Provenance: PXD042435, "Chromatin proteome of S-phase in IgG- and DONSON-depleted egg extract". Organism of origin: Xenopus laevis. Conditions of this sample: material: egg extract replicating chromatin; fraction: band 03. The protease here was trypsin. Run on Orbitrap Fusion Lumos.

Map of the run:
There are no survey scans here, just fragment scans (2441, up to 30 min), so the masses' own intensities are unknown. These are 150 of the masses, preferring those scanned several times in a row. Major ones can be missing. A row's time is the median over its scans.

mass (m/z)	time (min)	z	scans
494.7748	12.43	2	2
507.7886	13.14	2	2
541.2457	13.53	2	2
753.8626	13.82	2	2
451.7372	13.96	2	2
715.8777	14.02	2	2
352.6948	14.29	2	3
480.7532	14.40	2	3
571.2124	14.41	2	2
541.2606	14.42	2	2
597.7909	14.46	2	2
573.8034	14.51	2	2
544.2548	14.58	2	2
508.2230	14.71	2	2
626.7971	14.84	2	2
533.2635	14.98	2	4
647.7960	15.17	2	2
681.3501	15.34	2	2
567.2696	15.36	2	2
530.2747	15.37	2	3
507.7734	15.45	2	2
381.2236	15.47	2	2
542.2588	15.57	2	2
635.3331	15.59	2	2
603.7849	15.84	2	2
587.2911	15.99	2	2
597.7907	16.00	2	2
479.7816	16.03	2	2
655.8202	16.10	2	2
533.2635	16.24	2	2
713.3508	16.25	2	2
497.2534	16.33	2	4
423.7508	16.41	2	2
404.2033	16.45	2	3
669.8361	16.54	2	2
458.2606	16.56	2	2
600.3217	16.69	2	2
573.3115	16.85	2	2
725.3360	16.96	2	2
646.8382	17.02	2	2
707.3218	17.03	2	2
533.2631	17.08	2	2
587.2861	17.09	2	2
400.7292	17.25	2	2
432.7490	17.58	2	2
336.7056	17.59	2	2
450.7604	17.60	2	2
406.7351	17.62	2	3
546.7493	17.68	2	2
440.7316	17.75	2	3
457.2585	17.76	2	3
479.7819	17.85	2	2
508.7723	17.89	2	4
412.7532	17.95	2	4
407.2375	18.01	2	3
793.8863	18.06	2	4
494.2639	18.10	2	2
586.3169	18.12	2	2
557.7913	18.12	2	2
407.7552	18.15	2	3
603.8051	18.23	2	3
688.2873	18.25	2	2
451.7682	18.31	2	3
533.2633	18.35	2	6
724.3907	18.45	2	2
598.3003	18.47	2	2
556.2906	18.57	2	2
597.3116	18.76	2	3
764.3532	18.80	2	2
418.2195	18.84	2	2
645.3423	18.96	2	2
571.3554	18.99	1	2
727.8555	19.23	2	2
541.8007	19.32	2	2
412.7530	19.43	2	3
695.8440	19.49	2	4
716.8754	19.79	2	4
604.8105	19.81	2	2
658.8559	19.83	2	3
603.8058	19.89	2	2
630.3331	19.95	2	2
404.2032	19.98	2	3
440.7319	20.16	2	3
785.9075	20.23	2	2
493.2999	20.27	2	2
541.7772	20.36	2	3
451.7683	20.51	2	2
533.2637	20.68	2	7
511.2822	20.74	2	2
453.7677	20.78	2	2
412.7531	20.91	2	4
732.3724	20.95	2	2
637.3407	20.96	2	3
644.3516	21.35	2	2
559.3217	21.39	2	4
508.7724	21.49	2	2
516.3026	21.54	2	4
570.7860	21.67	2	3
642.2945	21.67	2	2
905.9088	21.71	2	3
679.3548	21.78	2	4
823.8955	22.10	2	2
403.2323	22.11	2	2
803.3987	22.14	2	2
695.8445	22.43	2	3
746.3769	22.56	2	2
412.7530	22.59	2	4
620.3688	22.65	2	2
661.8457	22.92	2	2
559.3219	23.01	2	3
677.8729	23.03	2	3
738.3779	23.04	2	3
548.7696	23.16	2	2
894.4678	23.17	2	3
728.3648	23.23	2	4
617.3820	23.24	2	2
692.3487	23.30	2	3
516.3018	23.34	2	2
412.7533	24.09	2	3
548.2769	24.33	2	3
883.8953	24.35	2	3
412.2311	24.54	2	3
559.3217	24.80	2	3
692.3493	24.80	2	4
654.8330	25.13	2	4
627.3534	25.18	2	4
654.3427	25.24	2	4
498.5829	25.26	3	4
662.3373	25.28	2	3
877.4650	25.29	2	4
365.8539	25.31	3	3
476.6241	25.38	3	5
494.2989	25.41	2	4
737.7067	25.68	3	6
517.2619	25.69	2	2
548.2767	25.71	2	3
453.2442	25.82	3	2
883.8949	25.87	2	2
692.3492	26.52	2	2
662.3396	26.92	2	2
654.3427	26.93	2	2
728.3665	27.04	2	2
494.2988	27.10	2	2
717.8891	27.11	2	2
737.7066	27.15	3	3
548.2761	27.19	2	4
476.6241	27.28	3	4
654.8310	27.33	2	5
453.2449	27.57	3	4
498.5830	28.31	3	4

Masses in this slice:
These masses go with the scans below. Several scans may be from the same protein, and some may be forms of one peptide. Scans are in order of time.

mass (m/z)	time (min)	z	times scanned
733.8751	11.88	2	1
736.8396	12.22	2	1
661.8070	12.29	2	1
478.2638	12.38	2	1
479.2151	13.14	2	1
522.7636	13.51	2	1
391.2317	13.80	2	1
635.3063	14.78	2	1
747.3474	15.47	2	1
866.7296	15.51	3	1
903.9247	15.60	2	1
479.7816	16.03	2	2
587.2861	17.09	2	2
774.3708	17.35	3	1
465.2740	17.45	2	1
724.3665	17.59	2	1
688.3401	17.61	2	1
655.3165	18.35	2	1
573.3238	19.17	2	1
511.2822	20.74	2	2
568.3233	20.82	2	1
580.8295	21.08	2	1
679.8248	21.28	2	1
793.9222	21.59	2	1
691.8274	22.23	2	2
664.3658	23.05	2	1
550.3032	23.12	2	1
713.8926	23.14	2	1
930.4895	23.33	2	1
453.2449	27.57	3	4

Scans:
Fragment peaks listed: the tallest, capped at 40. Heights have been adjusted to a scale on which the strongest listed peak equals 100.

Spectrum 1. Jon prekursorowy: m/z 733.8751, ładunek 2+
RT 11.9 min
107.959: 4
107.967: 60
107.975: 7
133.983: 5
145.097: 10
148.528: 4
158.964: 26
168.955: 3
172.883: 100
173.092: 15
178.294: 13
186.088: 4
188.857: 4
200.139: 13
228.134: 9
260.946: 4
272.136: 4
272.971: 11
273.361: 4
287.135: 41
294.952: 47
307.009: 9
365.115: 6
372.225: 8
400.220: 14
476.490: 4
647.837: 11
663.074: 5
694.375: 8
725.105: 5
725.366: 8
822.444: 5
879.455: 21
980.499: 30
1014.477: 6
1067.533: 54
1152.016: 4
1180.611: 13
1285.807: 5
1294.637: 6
What each peak is: 694.375 y7, 879.455 y9, 980.499 y10, 1067.533 y11, 1180.611 y12, 647.837 y13++, 173.092 b2, 287.135 b3, 400.220 b4, 145.097 a2, 372.225 a4, 725.366 precursor-NH3++
Potential peptides:
1. TANLSTGQSTSSGKK (0.99)
Protein: ATPase family AAA domain-containing protein 5 isoform X1 (atad5.L, A0A8J1LW67)

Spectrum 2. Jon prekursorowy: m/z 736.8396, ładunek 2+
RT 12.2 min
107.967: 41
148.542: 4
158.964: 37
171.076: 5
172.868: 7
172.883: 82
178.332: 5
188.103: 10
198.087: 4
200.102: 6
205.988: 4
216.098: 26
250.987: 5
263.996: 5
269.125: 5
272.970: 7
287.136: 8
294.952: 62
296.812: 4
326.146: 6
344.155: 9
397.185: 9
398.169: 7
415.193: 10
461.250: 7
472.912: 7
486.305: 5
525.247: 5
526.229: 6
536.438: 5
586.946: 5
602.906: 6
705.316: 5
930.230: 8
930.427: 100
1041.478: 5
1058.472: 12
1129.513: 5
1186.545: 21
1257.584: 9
What each peak is: 461.250 y5, 705.316 y7, 930.427 y9, 1058.472 y10, 1129.513 y11, 1186.545 y12, 1257.584 y13, 216.098 b2, 287.136 b3, 344.155 b4, 415.193 b5, 198.087 b2-H2O, 269.125 b3-H2O, 326.146 b4-H2O, 397.185 b5-H2O, 398.169 b5-NH3, 525.247 b6-H2O, 526.229 b6-NH3, 188.103 a2, 200.102 int. AQ
Potential peptides:
1. NTAGAQPQEDTAGGR (0.99)
Protein: E3 ubiquitin-protein ligase (trip12.S, A0A8J0VD36)

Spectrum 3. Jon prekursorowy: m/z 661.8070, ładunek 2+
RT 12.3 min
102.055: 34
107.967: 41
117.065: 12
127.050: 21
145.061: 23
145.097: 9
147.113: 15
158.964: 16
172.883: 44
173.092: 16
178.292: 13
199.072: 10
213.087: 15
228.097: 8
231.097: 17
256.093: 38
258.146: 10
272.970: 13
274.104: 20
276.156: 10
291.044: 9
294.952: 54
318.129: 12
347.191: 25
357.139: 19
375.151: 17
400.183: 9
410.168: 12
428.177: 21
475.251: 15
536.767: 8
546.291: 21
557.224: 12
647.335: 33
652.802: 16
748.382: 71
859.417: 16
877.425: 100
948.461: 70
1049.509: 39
What each peak is: 147.113 y1, 276.156 y2, 347.191 y3, 475.251 y4, 546.291 y5, 647.335 y6, 748.382 y7, 877.425 y8, 948.461 y9, 1049.509 y10, 145.061 b2, 274.104 b3, 375.151 b4, 258.146 y2-H2O, 859.417 y8-H2O, 127.050 b2-H2O, 256.093 b3-H2O, 357.139 b4-H2O, 428.177 b5-H2O, 557.224 b6-H2O, 117.065 a2, 652.802 precursor-H2O++, 145.097 int. TA-CO, 173.092 int. TA, 213.087 int. ET-H2O, 231.097 int. ET, 318.129 int. SET, 400.183 int. AQAE, 102.055 immonium E
Potential peptides:
1. GSETAETTAQAEK (0.99)
Protein: Nuclear pore complex protein Nup153 (ranbp2.L, A0A8J1MB46)

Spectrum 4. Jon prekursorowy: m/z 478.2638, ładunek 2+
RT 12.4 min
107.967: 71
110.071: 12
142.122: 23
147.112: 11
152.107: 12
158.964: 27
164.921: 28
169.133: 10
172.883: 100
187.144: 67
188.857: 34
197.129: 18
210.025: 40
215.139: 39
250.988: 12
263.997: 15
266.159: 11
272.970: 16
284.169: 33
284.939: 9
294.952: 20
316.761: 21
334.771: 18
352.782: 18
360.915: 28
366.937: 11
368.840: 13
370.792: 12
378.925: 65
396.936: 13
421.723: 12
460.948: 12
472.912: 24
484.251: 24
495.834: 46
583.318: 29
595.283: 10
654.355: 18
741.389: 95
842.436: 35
What each peak is: 147.112 y1, 284.169 y2, 484.251 y4, 583.318 y5, 654.355 y6, 741.389 y7, 842.436 y8, 421.723 y8++, 215.139 b2, 266.159 y2-H2O, 197.129 b2-H2O, 187.144 a2, 110.071 immonium H
Potential peptides:
1. LTSAVAEHK (0.99)
Protein: Supervillin isoform X1 (LOC108719847, A0A8J1L1B5)

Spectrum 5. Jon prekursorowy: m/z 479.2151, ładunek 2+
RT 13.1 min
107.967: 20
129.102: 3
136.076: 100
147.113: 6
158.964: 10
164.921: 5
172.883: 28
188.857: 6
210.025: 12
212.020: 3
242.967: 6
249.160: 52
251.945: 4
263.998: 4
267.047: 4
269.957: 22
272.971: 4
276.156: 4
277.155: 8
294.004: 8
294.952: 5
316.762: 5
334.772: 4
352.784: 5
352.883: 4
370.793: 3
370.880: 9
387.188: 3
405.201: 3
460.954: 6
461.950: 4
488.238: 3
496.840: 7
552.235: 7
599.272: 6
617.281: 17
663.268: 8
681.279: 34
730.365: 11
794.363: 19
What each peak is: 147.113 y1, 276.156 y2, 405.201 y3, 552.235 y4, 681.279 y5, 794.363 y6, 277.155 b2, 129.102 y1-H2O, 387.188 y3-H2O, 488.238 y4-CH4SO, 617.281 y5-CH4SO, 663.268 y5-H2O, 730.365 y6-CH4SO, 249.160 a2, 136.076 immonium Y
Potential peptides:
1. YLEM(ox)EEK (0.99)
Protein: DNA helicase (XELAEV_18034423mg, A0A974CE63)

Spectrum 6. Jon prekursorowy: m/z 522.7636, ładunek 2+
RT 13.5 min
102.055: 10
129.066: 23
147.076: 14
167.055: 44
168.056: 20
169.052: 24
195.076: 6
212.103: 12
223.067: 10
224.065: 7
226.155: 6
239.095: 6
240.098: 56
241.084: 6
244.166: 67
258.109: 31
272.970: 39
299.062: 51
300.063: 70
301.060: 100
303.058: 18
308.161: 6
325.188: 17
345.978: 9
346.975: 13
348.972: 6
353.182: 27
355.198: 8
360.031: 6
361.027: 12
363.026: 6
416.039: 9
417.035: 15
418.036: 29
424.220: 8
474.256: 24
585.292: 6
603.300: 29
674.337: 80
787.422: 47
What each peak is: 244.166 y2, 474.256 y4, 603.300 y5, 674.337 y6, 787.422 y7, 258.109 b2, 226.155 y2-H2O, 355.198 y3-H2O, 585.292 y5-H2O, 240.098 b2-H2O, 241.084 b2-NH3, 353.182 b3-H2O, 424.220 b4-H2O, 102.055 a1
Potential peptides:
1. EQIAETEPK (0.99)
Protein: Bromodomain adjacent to zinc finger domain protein 1A (baz1a.L, A0A1L8FAQ0)

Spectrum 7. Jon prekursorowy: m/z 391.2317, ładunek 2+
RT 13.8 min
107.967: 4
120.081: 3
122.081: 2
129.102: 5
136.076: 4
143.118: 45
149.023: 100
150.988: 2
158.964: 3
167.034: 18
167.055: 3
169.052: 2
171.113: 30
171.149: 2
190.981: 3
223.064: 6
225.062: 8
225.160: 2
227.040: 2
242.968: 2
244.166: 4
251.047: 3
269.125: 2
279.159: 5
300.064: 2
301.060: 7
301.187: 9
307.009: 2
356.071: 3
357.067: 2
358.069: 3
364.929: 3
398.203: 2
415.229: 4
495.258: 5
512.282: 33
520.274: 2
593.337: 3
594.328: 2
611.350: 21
What each peak is: 301.187 y3, 415.229 y4, 512.282 y5, 611.350 y6, 171.113 b2, 129.102 y1-H2O, 398.203 y4-NH3, 495.258 y5-NH3, 594.328 y6-NH3, 143.118 a2, 269.125 int. NPG
Potential peptides:
1. VAVPNPGK (0.90)
Protein: Endosome/lysosome-associated apoptosis and autophagy regulator family member 2 (elapor2, Q6DDW2)

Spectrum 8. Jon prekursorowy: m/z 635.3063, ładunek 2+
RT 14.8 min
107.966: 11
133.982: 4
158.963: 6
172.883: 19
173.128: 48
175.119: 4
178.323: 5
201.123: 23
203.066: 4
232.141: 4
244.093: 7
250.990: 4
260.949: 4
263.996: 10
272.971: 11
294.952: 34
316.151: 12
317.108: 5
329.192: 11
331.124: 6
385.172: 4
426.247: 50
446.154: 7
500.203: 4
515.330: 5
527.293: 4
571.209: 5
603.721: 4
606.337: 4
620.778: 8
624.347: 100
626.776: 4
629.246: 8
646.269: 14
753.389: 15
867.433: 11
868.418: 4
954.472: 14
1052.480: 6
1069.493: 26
What each peak is: 175.119 y1, 232.141 y2, 329.192 y3, 426.247 y4, 527.293 y5, 624.347 y6, 753.389 y7, 867.433 y8, 954.472 y9, 1069.493 y10, 201.123 b2, 316.151 b3, 646.269 b6, 606.337 y6-H2O, 385.172 b4-H2O, 500.203 b5-NH3, 629.246 b6-NH3, 173.128 a2, 203.066 int. DS, 244.093 int. NE, 317.108 int. DSN, 331.124 int. SNE, 446.154 int. DSNE
Potential peptides:
1. SLDSNEPTPPGR (0.99)
Protein: Bromodomain adjacent to zinc finger domain protein 1A (baz1a.L, A0A1L8FAQ0)

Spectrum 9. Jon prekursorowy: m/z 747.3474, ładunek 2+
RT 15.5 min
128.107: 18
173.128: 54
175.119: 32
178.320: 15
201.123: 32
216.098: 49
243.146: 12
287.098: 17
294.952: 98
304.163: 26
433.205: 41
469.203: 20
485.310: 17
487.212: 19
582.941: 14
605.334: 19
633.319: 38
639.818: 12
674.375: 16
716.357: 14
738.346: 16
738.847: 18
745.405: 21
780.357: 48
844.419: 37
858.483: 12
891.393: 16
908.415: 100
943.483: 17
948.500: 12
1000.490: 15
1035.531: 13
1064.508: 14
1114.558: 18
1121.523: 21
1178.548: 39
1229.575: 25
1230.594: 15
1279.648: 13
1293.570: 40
What each peak is: 175.119 y1, 304.163 y2, 433.205 y3, 633.319 y5, 780.357 y6, 908.415 y7, 1064.508 y9, 1121.523 y10, 1178.548 y11, 1293.570 y12, 201.123 b2, 487.212 b6, 716.357 y6-CH4SO, 844.419 y7-CH4SO, 891.393 y7-NH3, 943.483 y8-CH4SO, 1229.575 y12-CH4SO, 469.203 b6-H2O, 173.128 a2, 738.346 precursor-H2O++, 738.847 precursor-NH3++, 287.098 int. DGGG
Potential peptides:
1. VTDGGGVQM(ox)SIEER (0.99)
Protein: Supervillin isoform X1 (LOC108719847, A0A8J1L1B5)

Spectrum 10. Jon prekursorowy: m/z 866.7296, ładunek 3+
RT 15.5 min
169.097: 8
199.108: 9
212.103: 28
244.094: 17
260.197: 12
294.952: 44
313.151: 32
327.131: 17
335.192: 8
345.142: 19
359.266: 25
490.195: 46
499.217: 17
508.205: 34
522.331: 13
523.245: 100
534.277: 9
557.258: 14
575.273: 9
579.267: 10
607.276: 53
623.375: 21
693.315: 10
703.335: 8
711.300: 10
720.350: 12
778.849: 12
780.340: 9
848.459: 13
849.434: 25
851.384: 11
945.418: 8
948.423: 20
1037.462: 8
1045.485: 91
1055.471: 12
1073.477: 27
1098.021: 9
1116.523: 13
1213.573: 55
What each peak is: 335.192 y3, 579.267 y5, 693.315 y6, 780.340 y7, 851.384 y8, 948.423 y9, 1045.485 y10, 523.245 y10++, 1116.523 y11, 1213.573 y12, 199.108 b2, 575.273 b6, 945.418 b10, 1073.477 b11, 557.258 b6-H2O, 1055.471 b11-H2O, 169.097 int. PA, 212.103 int. PN, 244.094 int. NE, 313.151 int. PNT, 327.131 int. DTQ-H2O, 345.142 int. DTQ, 499.217 int. PGDTQ
Potential peptides:
1. TPTSSTPGDTQPNTPAPPASNEDSTK (0.99)
Protein: DNA helicase (XELAEV_18034423mg, A0A974CE63)

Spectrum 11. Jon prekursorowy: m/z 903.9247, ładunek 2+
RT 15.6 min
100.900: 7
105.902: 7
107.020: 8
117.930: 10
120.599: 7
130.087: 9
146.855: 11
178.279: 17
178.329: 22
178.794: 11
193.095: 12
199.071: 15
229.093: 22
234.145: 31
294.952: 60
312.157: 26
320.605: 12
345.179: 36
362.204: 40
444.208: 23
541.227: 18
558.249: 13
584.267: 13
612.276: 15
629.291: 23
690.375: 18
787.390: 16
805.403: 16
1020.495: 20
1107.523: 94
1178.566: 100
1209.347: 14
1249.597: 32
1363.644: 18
What each peak is: 234.145 y2, 362.204 y3, 690.375 y6, 805.403 y7, 1020.495 y9, 1107.523 y10, 1178.566 y11, 1249.597 y12, 1363.644 y13, 444.208 b4, 558.249 b5, 629.291 b6, 130.087 y1-NH3, 345.179 y3-NH3, 787.390 y7-H2O, 199.071 b2-H2O, 312.157 b3-H2O, 541.227 b5-NH3, 229.093 int. NN
Potential peptides:
1. DTLNNAASNTDTNIQSK (0.99)
Protein: ATPase family AAA domain-containing protein 5 isoform X1 (atad5.L, A0A8J1LW67)

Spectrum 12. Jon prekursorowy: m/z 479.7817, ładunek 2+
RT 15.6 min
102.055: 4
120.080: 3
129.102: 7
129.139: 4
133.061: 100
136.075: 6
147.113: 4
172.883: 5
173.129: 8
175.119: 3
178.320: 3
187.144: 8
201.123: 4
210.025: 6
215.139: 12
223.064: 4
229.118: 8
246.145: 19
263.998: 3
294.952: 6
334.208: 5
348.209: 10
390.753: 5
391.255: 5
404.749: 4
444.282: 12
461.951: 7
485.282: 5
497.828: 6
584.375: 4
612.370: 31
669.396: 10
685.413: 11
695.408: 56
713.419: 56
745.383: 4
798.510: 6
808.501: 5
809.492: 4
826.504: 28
What each peak is: nothing assigned
Potential peptides: unidentified

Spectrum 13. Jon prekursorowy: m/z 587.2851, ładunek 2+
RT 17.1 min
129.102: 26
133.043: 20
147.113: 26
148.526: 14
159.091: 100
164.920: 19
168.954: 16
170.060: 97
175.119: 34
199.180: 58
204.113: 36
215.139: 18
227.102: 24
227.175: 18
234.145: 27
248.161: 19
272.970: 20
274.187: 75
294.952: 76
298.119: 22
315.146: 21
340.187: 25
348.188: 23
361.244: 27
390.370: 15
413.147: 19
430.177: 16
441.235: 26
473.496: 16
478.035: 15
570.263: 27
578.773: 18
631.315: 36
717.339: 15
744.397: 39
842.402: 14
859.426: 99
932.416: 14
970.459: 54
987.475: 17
What each peak is: 175.119 y1, 274.187 y2, 631.315 y5, 744.397 y6, 859.426 y7, 987.475 y8, 315.146 b2, 430.177 b3, 842.402 y7-NH3, 970.459 y8-NH3, 298.119 b2-NH3, 413.147 b3-NH3, 578.773 precursor-NH3++, 159.091 immonium W
Potential peptides:
1. WQDIQNDVR (0.99)
Protein: DNA helicase (XELAEV_18034423mg, A0A974CE63)

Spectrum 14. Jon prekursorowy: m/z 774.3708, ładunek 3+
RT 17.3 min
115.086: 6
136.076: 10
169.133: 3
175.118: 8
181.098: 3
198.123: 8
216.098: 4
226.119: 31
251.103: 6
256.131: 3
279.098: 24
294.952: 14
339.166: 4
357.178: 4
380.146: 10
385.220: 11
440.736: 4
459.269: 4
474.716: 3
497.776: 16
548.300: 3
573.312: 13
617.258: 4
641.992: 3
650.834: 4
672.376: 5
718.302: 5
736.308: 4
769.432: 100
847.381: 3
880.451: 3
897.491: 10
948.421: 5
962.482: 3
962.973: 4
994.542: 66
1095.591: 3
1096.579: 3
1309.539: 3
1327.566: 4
What each peak is: 175.118 y1, 459.269 y4, 573.312 y5, 672.376 y6, 769.432 y7, 385.220 y7++, 897.491 y8, 994.542 y9, 497.776 y9++, 1095.591 y10, 548.300 y10++, 279.098 b2, 380.146 b3, 736.308 b7, 1327.566 b13, 440.736 y8-NH3++, 962.482 y19-H2O++, 962.973 y19-NH3++, 617.258 b6-H2O, 718.302 b7-H2O, 251.103 a2, 198.123 int. PQ-CO, 216.098 int. TN, 226.119 int. PQ, 256.131 int. PSA, 357.178 int. TPSA, 136.076 immonium Y
Potential peptides:
1. YDTPSATSTSTNTPQPVNNAVR (0.99)
Protein: Bromodomain adjacent to zinc finger domain protein 1A (baz1a.L, A0A1L8FAQ0)

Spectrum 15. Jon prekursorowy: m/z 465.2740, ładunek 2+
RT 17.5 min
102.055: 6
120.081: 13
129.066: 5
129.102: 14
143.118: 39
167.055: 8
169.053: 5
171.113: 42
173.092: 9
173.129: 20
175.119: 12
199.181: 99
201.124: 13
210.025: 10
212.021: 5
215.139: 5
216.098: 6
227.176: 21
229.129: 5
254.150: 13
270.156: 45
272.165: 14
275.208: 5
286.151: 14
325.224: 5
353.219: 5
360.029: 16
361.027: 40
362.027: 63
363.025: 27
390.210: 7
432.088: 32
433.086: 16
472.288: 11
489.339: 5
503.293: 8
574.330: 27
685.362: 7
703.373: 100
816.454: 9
What each peak is: 175.119 y1, 390.210 y3, 503.293 y4, 574.330 y5, 703.373 y6, 816.454 y7, 227.176 b2, 685.362 y6-H2O, 199.181 a2, 102.055 immonium E
Potential peptides:
1. LIEALNTR (0.99)
Protein: Bromodomain adjacent to zinc finger domain protein 1A (baz1a.L, A0A1L8FAQ0)

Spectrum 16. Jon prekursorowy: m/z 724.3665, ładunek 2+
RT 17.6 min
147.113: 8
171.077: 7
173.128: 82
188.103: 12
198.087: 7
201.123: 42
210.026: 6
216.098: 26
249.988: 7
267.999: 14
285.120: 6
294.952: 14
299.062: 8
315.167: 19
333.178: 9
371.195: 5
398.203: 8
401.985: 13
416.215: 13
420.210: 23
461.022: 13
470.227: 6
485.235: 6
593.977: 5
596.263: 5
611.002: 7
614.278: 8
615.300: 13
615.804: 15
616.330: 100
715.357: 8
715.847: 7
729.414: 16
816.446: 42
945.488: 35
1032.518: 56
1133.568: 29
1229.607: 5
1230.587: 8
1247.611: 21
What each peak is: 147.113 y1, 333.178 y3, 420.210 y4, 616.330 y6, 729.414 y7, 816.446 y8, 945.488 y9, 1032.518 y10, 1133.568 y11, 1247.611 y12, 201.123 b2, 315.167 b3, 416.215 b4, 1229.607 y12-H2O, 1230.587 y12-NH3, 615.300 y12-H2O++, 398.203 b4-H2O, 485.235 b5-H2O, 614.278 b6-H2O, 173.128 a2, 715.357 precursor-H2O++, 715.847 precursor-NH3++, 188.103 int. NT-CO, 198.087 int. NT-H2O, 216.098 int. NT, 470.227 int. PVSGE, 615.804 y12-H2O++ isotope
Potential peptides:
1. SLNTSESLPVSGEK (0.99)
Protein: Bromodomain adjacent to zinc finger domain protein 1A (baz1a.L, A0A1L8FAQ0)

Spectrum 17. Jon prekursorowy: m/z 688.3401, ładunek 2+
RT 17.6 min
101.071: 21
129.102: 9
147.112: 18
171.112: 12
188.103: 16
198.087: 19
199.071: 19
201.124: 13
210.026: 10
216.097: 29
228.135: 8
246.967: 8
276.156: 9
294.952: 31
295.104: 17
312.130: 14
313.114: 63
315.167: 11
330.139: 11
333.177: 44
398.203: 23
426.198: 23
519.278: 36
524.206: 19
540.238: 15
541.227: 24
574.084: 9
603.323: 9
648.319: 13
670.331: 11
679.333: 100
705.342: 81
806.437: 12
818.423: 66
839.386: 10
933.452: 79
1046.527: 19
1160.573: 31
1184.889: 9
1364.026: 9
What each peak is: 147.112 y1, 276.156 y2, 333.177 y3, 519.278 y5, 648.319 y6, 705.342 y7, 818.423 y8, 933.452 y9, 1046.527 y10, 1160.573 y11, 216.097 b2, 330.139 b3, 129.102 y1-H2O, 315.167 y3-H2O, 198.087 b2-H2O, 199.071 b2-NH3, 312.130 b3-H2O, 313.114 b3-NH3, 426.198 b4-NH3, 540.238 b5-H2O, 541.227 b5-NH3, 839.386 b8-H2O, 101.071 a1, 188.103 a2, 679.333 precursor-H2O++, 171.112 int. LG, 228.135 int. NL
Potential peptides:
1. QSNLDLGESVGEK (0.99)
Protein: Mediator of DNA damage checkpoint protein 1 (mdc1.L, A0A8J0TJ65)

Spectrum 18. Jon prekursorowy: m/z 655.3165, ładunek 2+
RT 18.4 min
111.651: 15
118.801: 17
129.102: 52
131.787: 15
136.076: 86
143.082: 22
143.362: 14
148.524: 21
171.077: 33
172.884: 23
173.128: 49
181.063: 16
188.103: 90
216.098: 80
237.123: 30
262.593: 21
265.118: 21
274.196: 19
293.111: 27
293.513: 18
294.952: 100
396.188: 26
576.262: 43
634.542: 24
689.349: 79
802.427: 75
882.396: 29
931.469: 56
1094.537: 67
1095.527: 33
What each peak is: 576.262 y5, 689.349 y6, 802.427 y7, 931.469 y8, 1094.537 y9, 216.098 b2, 129.102 y1-H2O, 188.103 a2, 237.123 int. TY-CO, 265.118 int. TY, 293.111 int. YE, 136.076 immonium Y
Potential peptides:
1. NTYEILNDEAK (0.99)
Protein: Bromodomain adjacent to zinc finger domain protein 1A (baz1a.L, A0A1L8FAQ0)

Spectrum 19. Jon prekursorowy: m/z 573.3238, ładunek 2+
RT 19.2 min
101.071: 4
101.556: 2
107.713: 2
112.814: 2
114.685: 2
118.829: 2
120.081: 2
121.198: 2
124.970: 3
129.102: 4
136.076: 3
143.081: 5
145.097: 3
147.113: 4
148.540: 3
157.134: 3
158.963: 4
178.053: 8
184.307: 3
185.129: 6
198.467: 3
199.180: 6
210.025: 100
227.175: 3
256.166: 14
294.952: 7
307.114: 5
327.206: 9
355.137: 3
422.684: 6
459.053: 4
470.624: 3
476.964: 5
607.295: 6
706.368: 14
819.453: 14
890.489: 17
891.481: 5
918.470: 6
What each peak is: 147.113 y1, 607.295 y5, 706.368 y6, 819.453 y7, 890.489 y8, 143.081 b2, 256.166 b3, 327.206 b4, 129.102 y1-H2O
Potential peptides:
1. AAIAIVEETTK (0.99)
Protein: a variant or close relative of Nuclear pore complex protein Nup153 (ranbp2.L, A0A8J1MB46)

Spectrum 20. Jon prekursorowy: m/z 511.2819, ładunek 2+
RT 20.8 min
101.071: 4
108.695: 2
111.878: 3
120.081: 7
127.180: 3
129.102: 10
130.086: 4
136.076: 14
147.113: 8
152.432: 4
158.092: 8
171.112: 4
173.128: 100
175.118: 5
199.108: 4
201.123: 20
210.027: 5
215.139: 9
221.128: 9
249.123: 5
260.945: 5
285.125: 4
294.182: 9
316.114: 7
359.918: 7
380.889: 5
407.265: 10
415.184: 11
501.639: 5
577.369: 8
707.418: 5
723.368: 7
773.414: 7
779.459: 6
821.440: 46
What each peak is: 147.113 y1, 294.182 y2, 407.265 y3, 577.369 y5, 821.440 y7, 201.123 b2, 129.102 y1-H2O, 130.086 y1-NH3, 173.128 a2, 171.112 int. AV, 316.114 int. DEA, 415.184 int. VDEA, 120.081 immonium F
Potential peptides:
1. TVDEAVLFK (0.99)
Protein: a variant or close relative of Nuclear pore complex protein Nup153 (ranbp2.L, A0A8J1MB46)

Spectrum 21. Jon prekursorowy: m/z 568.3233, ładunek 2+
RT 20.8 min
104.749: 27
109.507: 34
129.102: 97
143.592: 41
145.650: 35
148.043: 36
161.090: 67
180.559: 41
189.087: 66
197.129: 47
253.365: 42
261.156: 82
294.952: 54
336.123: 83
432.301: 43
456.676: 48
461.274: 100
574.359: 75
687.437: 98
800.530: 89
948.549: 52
What each peak is: 261.156 y2, 461.274 y4, 574.359 y5, 687.437 y6, 800.530 y7, 189.087 b2, 336.123 b3, 129.102 y1-H2O, 161.090 a2
Potential peptides:
1. TSM(ox)ILLSINK (0.99)
Protein: Supervillin isoform X1 (LOC108719847, A0A8J1L1B5)

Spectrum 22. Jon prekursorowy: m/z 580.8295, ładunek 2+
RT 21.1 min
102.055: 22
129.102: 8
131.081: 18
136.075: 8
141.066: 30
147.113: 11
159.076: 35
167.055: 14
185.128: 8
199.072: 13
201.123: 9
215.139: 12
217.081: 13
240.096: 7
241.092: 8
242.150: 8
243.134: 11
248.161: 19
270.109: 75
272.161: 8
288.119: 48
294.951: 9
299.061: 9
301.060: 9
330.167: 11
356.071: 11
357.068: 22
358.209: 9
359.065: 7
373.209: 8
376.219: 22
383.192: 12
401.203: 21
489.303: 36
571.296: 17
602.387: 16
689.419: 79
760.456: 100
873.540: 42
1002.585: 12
What each peak is: 147.113 y1, 248.161 y2, 376.219 y3, 489.303 y4, 602.387 y5, 689.419 y6, 760.456 y7, 873.540 y8, 1002.585 y9, 159.076 b2, 288.119 b3, 401.203 b4, 129.102 y1-H2O, 358.209 y3-H2O, 141.066 b2-H2O, 270.109 b3-H2O, 383.192 b4-H2O, 131.081 a2, 373.209 a4, 185.128 int. LA, 199.072 int. SE-H2O, 201.123 int. SI, 215.139 int. EL-CO, 217.081 int. SE, 242.150 int. IQ, 243.134 int. EL, 272.161 int. LAS, 330.167 int. SEL, 102.055 immonium E
Potential peptides:
1. ASELASIIQTK (0.99)
Protein: Supervillin isoform X1 (LOC108719847, A0A8J1L1B5)

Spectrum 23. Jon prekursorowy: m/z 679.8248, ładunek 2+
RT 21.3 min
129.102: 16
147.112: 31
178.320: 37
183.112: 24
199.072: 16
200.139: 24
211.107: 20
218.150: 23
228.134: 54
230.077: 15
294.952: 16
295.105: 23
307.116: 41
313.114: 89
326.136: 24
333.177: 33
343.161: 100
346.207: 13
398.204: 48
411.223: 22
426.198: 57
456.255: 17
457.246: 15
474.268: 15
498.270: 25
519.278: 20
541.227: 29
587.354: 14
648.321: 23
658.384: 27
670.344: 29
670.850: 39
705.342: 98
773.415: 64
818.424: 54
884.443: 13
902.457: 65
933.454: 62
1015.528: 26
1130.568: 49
Relative to scan 17, this peptide measures about 17.03 Da lighter. Shared peaks include that scan's y1, y3, y5, y6, y7, y8 and y9. Moved by the same mass: that scan's b2 to 199.072, b3 to 313.114.
What each peak is: 147.112 y1, 333.177 y3, 519.278 y5, 648.321 y6, 705.342 y7, 818.424 y8, 933.454 y9, 199.072 b2, 313.114 b3, 426.198 b4, 541.227 b5, 129.102 y1-H2O, 295.105 b3-H2O, 398.204 a4, 343.161 int. NLD
Potential peptides:
1. (pyro)-QSNLDLGESVGEK (0.99)
Protein: Mediator of DNA damage checkpoint protein 1 (mdc1.L, A0A8J0TJ65)

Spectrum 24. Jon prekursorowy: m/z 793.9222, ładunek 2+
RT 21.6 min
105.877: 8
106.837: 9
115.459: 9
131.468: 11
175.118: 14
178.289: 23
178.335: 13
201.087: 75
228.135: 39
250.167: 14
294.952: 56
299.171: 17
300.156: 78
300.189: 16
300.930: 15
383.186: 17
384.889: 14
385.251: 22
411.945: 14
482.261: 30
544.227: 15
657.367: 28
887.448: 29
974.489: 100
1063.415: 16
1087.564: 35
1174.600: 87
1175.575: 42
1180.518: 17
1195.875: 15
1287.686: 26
What each peak is: 175.118 y1, 385.251 y3, 657.367 y6, 887.448 y8, 974.489 y9, 1087.564 y10, 1174.600 y11, 1287.686 y12, 201.087 b2, 300.156 b3, 482.261 b5-H2O, 300.189 int. VIS
Potential peptides:
1. AEVISISTEANSPIR (0.99)
Protein: ATPase family AAA domain-containing protein 5 isoform X1 (atad5.L, A0A8J1LW67)

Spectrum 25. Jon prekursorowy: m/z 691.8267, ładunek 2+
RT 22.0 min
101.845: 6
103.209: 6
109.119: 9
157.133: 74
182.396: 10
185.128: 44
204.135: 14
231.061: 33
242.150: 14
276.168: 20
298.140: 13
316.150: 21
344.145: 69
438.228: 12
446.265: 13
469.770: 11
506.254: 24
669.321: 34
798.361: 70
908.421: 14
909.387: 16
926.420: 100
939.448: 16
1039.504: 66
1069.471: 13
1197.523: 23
What each peak is: 276.168 y2, 506.254 y4, 669.321 y5, 798.361 y6, 926.420 y7, 1039.504 y8, 231.061 b2, 344.145 b3, 909.387 y7-NH3, 316.150 a3, 242.150 int. LQ
Potential peptides:
1. DDILQEYTETR (0.99)
Protein: Supervillin isoform X1 (LOC108719847, A0A8J1L1B5)

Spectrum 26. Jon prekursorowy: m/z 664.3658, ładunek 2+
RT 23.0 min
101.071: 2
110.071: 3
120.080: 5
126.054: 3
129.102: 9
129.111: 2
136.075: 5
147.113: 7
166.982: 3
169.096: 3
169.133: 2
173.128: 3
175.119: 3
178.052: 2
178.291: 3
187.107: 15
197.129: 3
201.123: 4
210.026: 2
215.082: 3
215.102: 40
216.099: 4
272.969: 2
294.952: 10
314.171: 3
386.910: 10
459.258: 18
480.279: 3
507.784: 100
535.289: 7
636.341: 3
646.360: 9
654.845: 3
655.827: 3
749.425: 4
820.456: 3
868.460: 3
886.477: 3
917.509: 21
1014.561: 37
What each peak is: 147.113 y1, 535.289 y5, 636.341 y6, 749.425 y7, 820.456 y8, 917.509 y9, 459.258 y9++, 1014.561 y10, 507.784 y10++, 215.102 b2, 314.171 b3, 129.102 y1-H2O, 187.107 a2, 169.096 int. PA, 169.133 int. VP-CO, 197.129 int. VP, 480.279 int. PPALT, 120.080 immonium F
Potential peptides:
1. DVVPPALTPSGFK (0.99)
Protein: Nuclear pore complex protein Nup153 (ranbp2.L, A0A8J1MB46)

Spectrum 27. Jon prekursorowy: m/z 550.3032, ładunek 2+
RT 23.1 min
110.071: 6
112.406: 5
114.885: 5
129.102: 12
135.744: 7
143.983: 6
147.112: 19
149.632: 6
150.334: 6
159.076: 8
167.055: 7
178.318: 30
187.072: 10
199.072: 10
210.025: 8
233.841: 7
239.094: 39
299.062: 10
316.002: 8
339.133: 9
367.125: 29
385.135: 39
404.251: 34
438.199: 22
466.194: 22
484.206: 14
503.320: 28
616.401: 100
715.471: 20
What each peak is: 147.112 y1, 404.251 y4, 503.320 y5, 616.401 y6, 715.471 y7, 385.135 b4, 484.206 b5, 129.102 y1-H2O, 367.125 b4-H2O, 466.194 b5-H2O
Potential peptides:
1. (pyro)-QGDTVLVSGLK (0.99)
Protein: Nuclear pore membrane glycoprotein 210 (nup210.L, A0A8J0U374)

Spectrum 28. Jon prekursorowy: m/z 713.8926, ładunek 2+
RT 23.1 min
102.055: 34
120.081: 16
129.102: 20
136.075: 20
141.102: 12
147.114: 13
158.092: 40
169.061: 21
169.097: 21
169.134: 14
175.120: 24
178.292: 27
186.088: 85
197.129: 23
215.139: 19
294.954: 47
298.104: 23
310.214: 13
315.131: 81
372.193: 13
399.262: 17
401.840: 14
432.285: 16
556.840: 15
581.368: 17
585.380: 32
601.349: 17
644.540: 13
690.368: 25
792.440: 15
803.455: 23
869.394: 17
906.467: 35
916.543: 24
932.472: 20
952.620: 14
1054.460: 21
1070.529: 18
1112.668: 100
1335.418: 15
What each peak is: 147.114 y1, 432.285 y4, 690.368 y6, 803.455 y7, 916.543 y8, 1112.668 y10, 556.840 y10++, 186.088 b2, 315.131 b3, 129.102 y1-H2O, 169.061 b2-NH3, 298.104 b3-NH3, 158.092 a2, 169.134 int. PV-CO, 197.129 int. PV, 215.139 int. TL, 310.214 int. PVL, 102.055 immonium E
Potential peptides:
1. NAEPVLLEETLAK (0.99)
Protein: Marker of proliferation Ki-67 S homeolog (mki67.S, Q08BU2)

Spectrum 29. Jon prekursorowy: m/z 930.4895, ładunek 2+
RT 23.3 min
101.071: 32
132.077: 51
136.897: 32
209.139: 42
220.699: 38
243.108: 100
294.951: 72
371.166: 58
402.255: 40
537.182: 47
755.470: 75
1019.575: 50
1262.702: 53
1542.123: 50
What each peak is: 755.470 y7, 1019.575 y9, 243.108 b2, 371.166 b3, 101.071 immonium Q
Potential peptides:
1. NQQEVEIYTPITLSPK (0.90)
Protein: Nuclear pore membrane glycoprotein 210 (nup210.L, A0A8J0U374)

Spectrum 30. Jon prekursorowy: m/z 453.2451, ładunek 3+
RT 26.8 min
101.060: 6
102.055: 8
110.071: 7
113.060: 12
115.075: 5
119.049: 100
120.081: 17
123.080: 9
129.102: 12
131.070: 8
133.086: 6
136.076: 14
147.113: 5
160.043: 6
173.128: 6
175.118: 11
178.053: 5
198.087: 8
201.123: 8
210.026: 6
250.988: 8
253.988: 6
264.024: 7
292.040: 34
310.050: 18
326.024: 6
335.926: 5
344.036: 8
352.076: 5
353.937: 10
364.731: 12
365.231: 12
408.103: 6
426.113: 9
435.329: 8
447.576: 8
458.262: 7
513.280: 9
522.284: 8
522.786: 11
What each peak is: nothing assigned
Potential peptides: unknown

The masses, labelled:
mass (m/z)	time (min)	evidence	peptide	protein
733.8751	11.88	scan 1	TANLSTGQSTSSGKK	atad5.L
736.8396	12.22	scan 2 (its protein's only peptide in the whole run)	NTAGAQPQEDTAGGR	trip12.S (rests on one peptide)
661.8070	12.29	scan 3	GSETAETTAQAEK	ranbp2.L
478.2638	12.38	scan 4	LTSAVAEHK	Supervillin isoform X1 (A0A8J1L1B5)
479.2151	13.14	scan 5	YLEM(ox)EEK	DNA helicase (A0A974CE63)
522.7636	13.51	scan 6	EQIAETEPK	baz1a.L
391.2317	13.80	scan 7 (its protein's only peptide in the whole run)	VAVPNPGK	elapor2 (rests on one peptide)
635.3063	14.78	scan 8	SLDSNEPTPPGR	baz1a.L
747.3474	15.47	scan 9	VTDGGGVQM(ox)SIEER	Supervillin isoform X1 (A0A8J1L1B5)
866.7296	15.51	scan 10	TPTSSTPGDTQPNTPAPPASNEDSTK	DNA helicase (A0A974CE63)
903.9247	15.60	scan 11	DTLNNAASNTDTNIQSK	atad5.L
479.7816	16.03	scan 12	unassigned	-
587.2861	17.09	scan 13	WQDIQNDVR	DNA helicase (A0A974CE63)
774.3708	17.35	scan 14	YDTPSATSTSTNTPQPVNNAVR	baz1a.L
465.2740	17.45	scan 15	LIEALNTR	baz1a.L
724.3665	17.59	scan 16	SLNTSESLPVSGEK	baz1a.L
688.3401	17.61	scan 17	QSNLDLGESVGEK	mdc1.L
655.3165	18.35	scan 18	NTYEILNDEAK	baz1a.L
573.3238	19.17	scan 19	AAIAIVEETTK	a variant or close relative of ranbp2.L
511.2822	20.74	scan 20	TVDEAVLFK	a variant or close relative of ranbp2.L
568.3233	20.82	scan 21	TSM(ox)ILLSINK	Supervillin isoform X1 (A0A8J1L1B5)
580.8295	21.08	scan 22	ASELASIIQTK	Supervillin isoform X1 (A0A8J1L1B5)
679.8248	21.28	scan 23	(pyro)-QSNLDLGESVGEK	mdc1.L
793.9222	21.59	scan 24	AEVISISTEANSPIR	atad5.L
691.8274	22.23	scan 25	DDILQEYTETR	Supervillin isoform X1 (A0A8J1L1B5)
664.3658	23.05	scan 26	DVVPPALTPSGFK	ranbp2.L
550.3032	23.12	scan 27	(pyro)-QGDTVLVSGLK	nup210.L
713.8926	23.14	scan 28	NAEPVLLEETLAK	mki67.S
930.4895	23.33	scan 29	NQQEVEIYTPITLSPK	nup210.L
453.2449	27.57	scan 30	unassigned	-

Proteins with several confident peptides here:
- Scans 1, 11 and 24: 3 peptides of ATPase family AAA domain-containing protein 5 isoform X1 (atad5.L, A0A8J1LW67). These scans cover residues 180-196, 557-571 and 695-709 of its 1745 residues.
- Scans 3, 19, 20 and 26: 4 peptides of Nuclear pore complex protein Nup153 (ranbp2.L, A0A8J1MB46) or of its close relatives.
- Scans 4, 9, 21, 22 and 25: 5 peptides of Supervillin isoform X1 (LOC108719847, A0A8J1L1B5). These scans cover residues 1274-1287, 1440-1448, 1471-1481, 1595-1605 and 2007-2016 of its 2310 residues.
- Scans 5, 10 and 13: 3 peptides of DNA helicase (XELAEV_18034423mg, A0A974CE63). These scans cover residues 596-602, 1531-1556 and 1731-1739 of its 1893 residues.
- Scans 6, 8, 14, 15, 16 and 18: 6 peptides of Bromodomain adjacent to zinc finger domain protein 1A (baz1a.L, A0A1L8FAQ0). These scans cover residues 490-498, 886-893, 942-955, 995-1005, 1037-1058 and 1391-1402 of its 1567 residues.
- Scans 27 and 29: 2 peptides of Nuclear pore membrane glycoprotein 210 (nup210.L, A0A8J0U374). These scans cover residues 208-218 and 450-465 of its 1892 residues.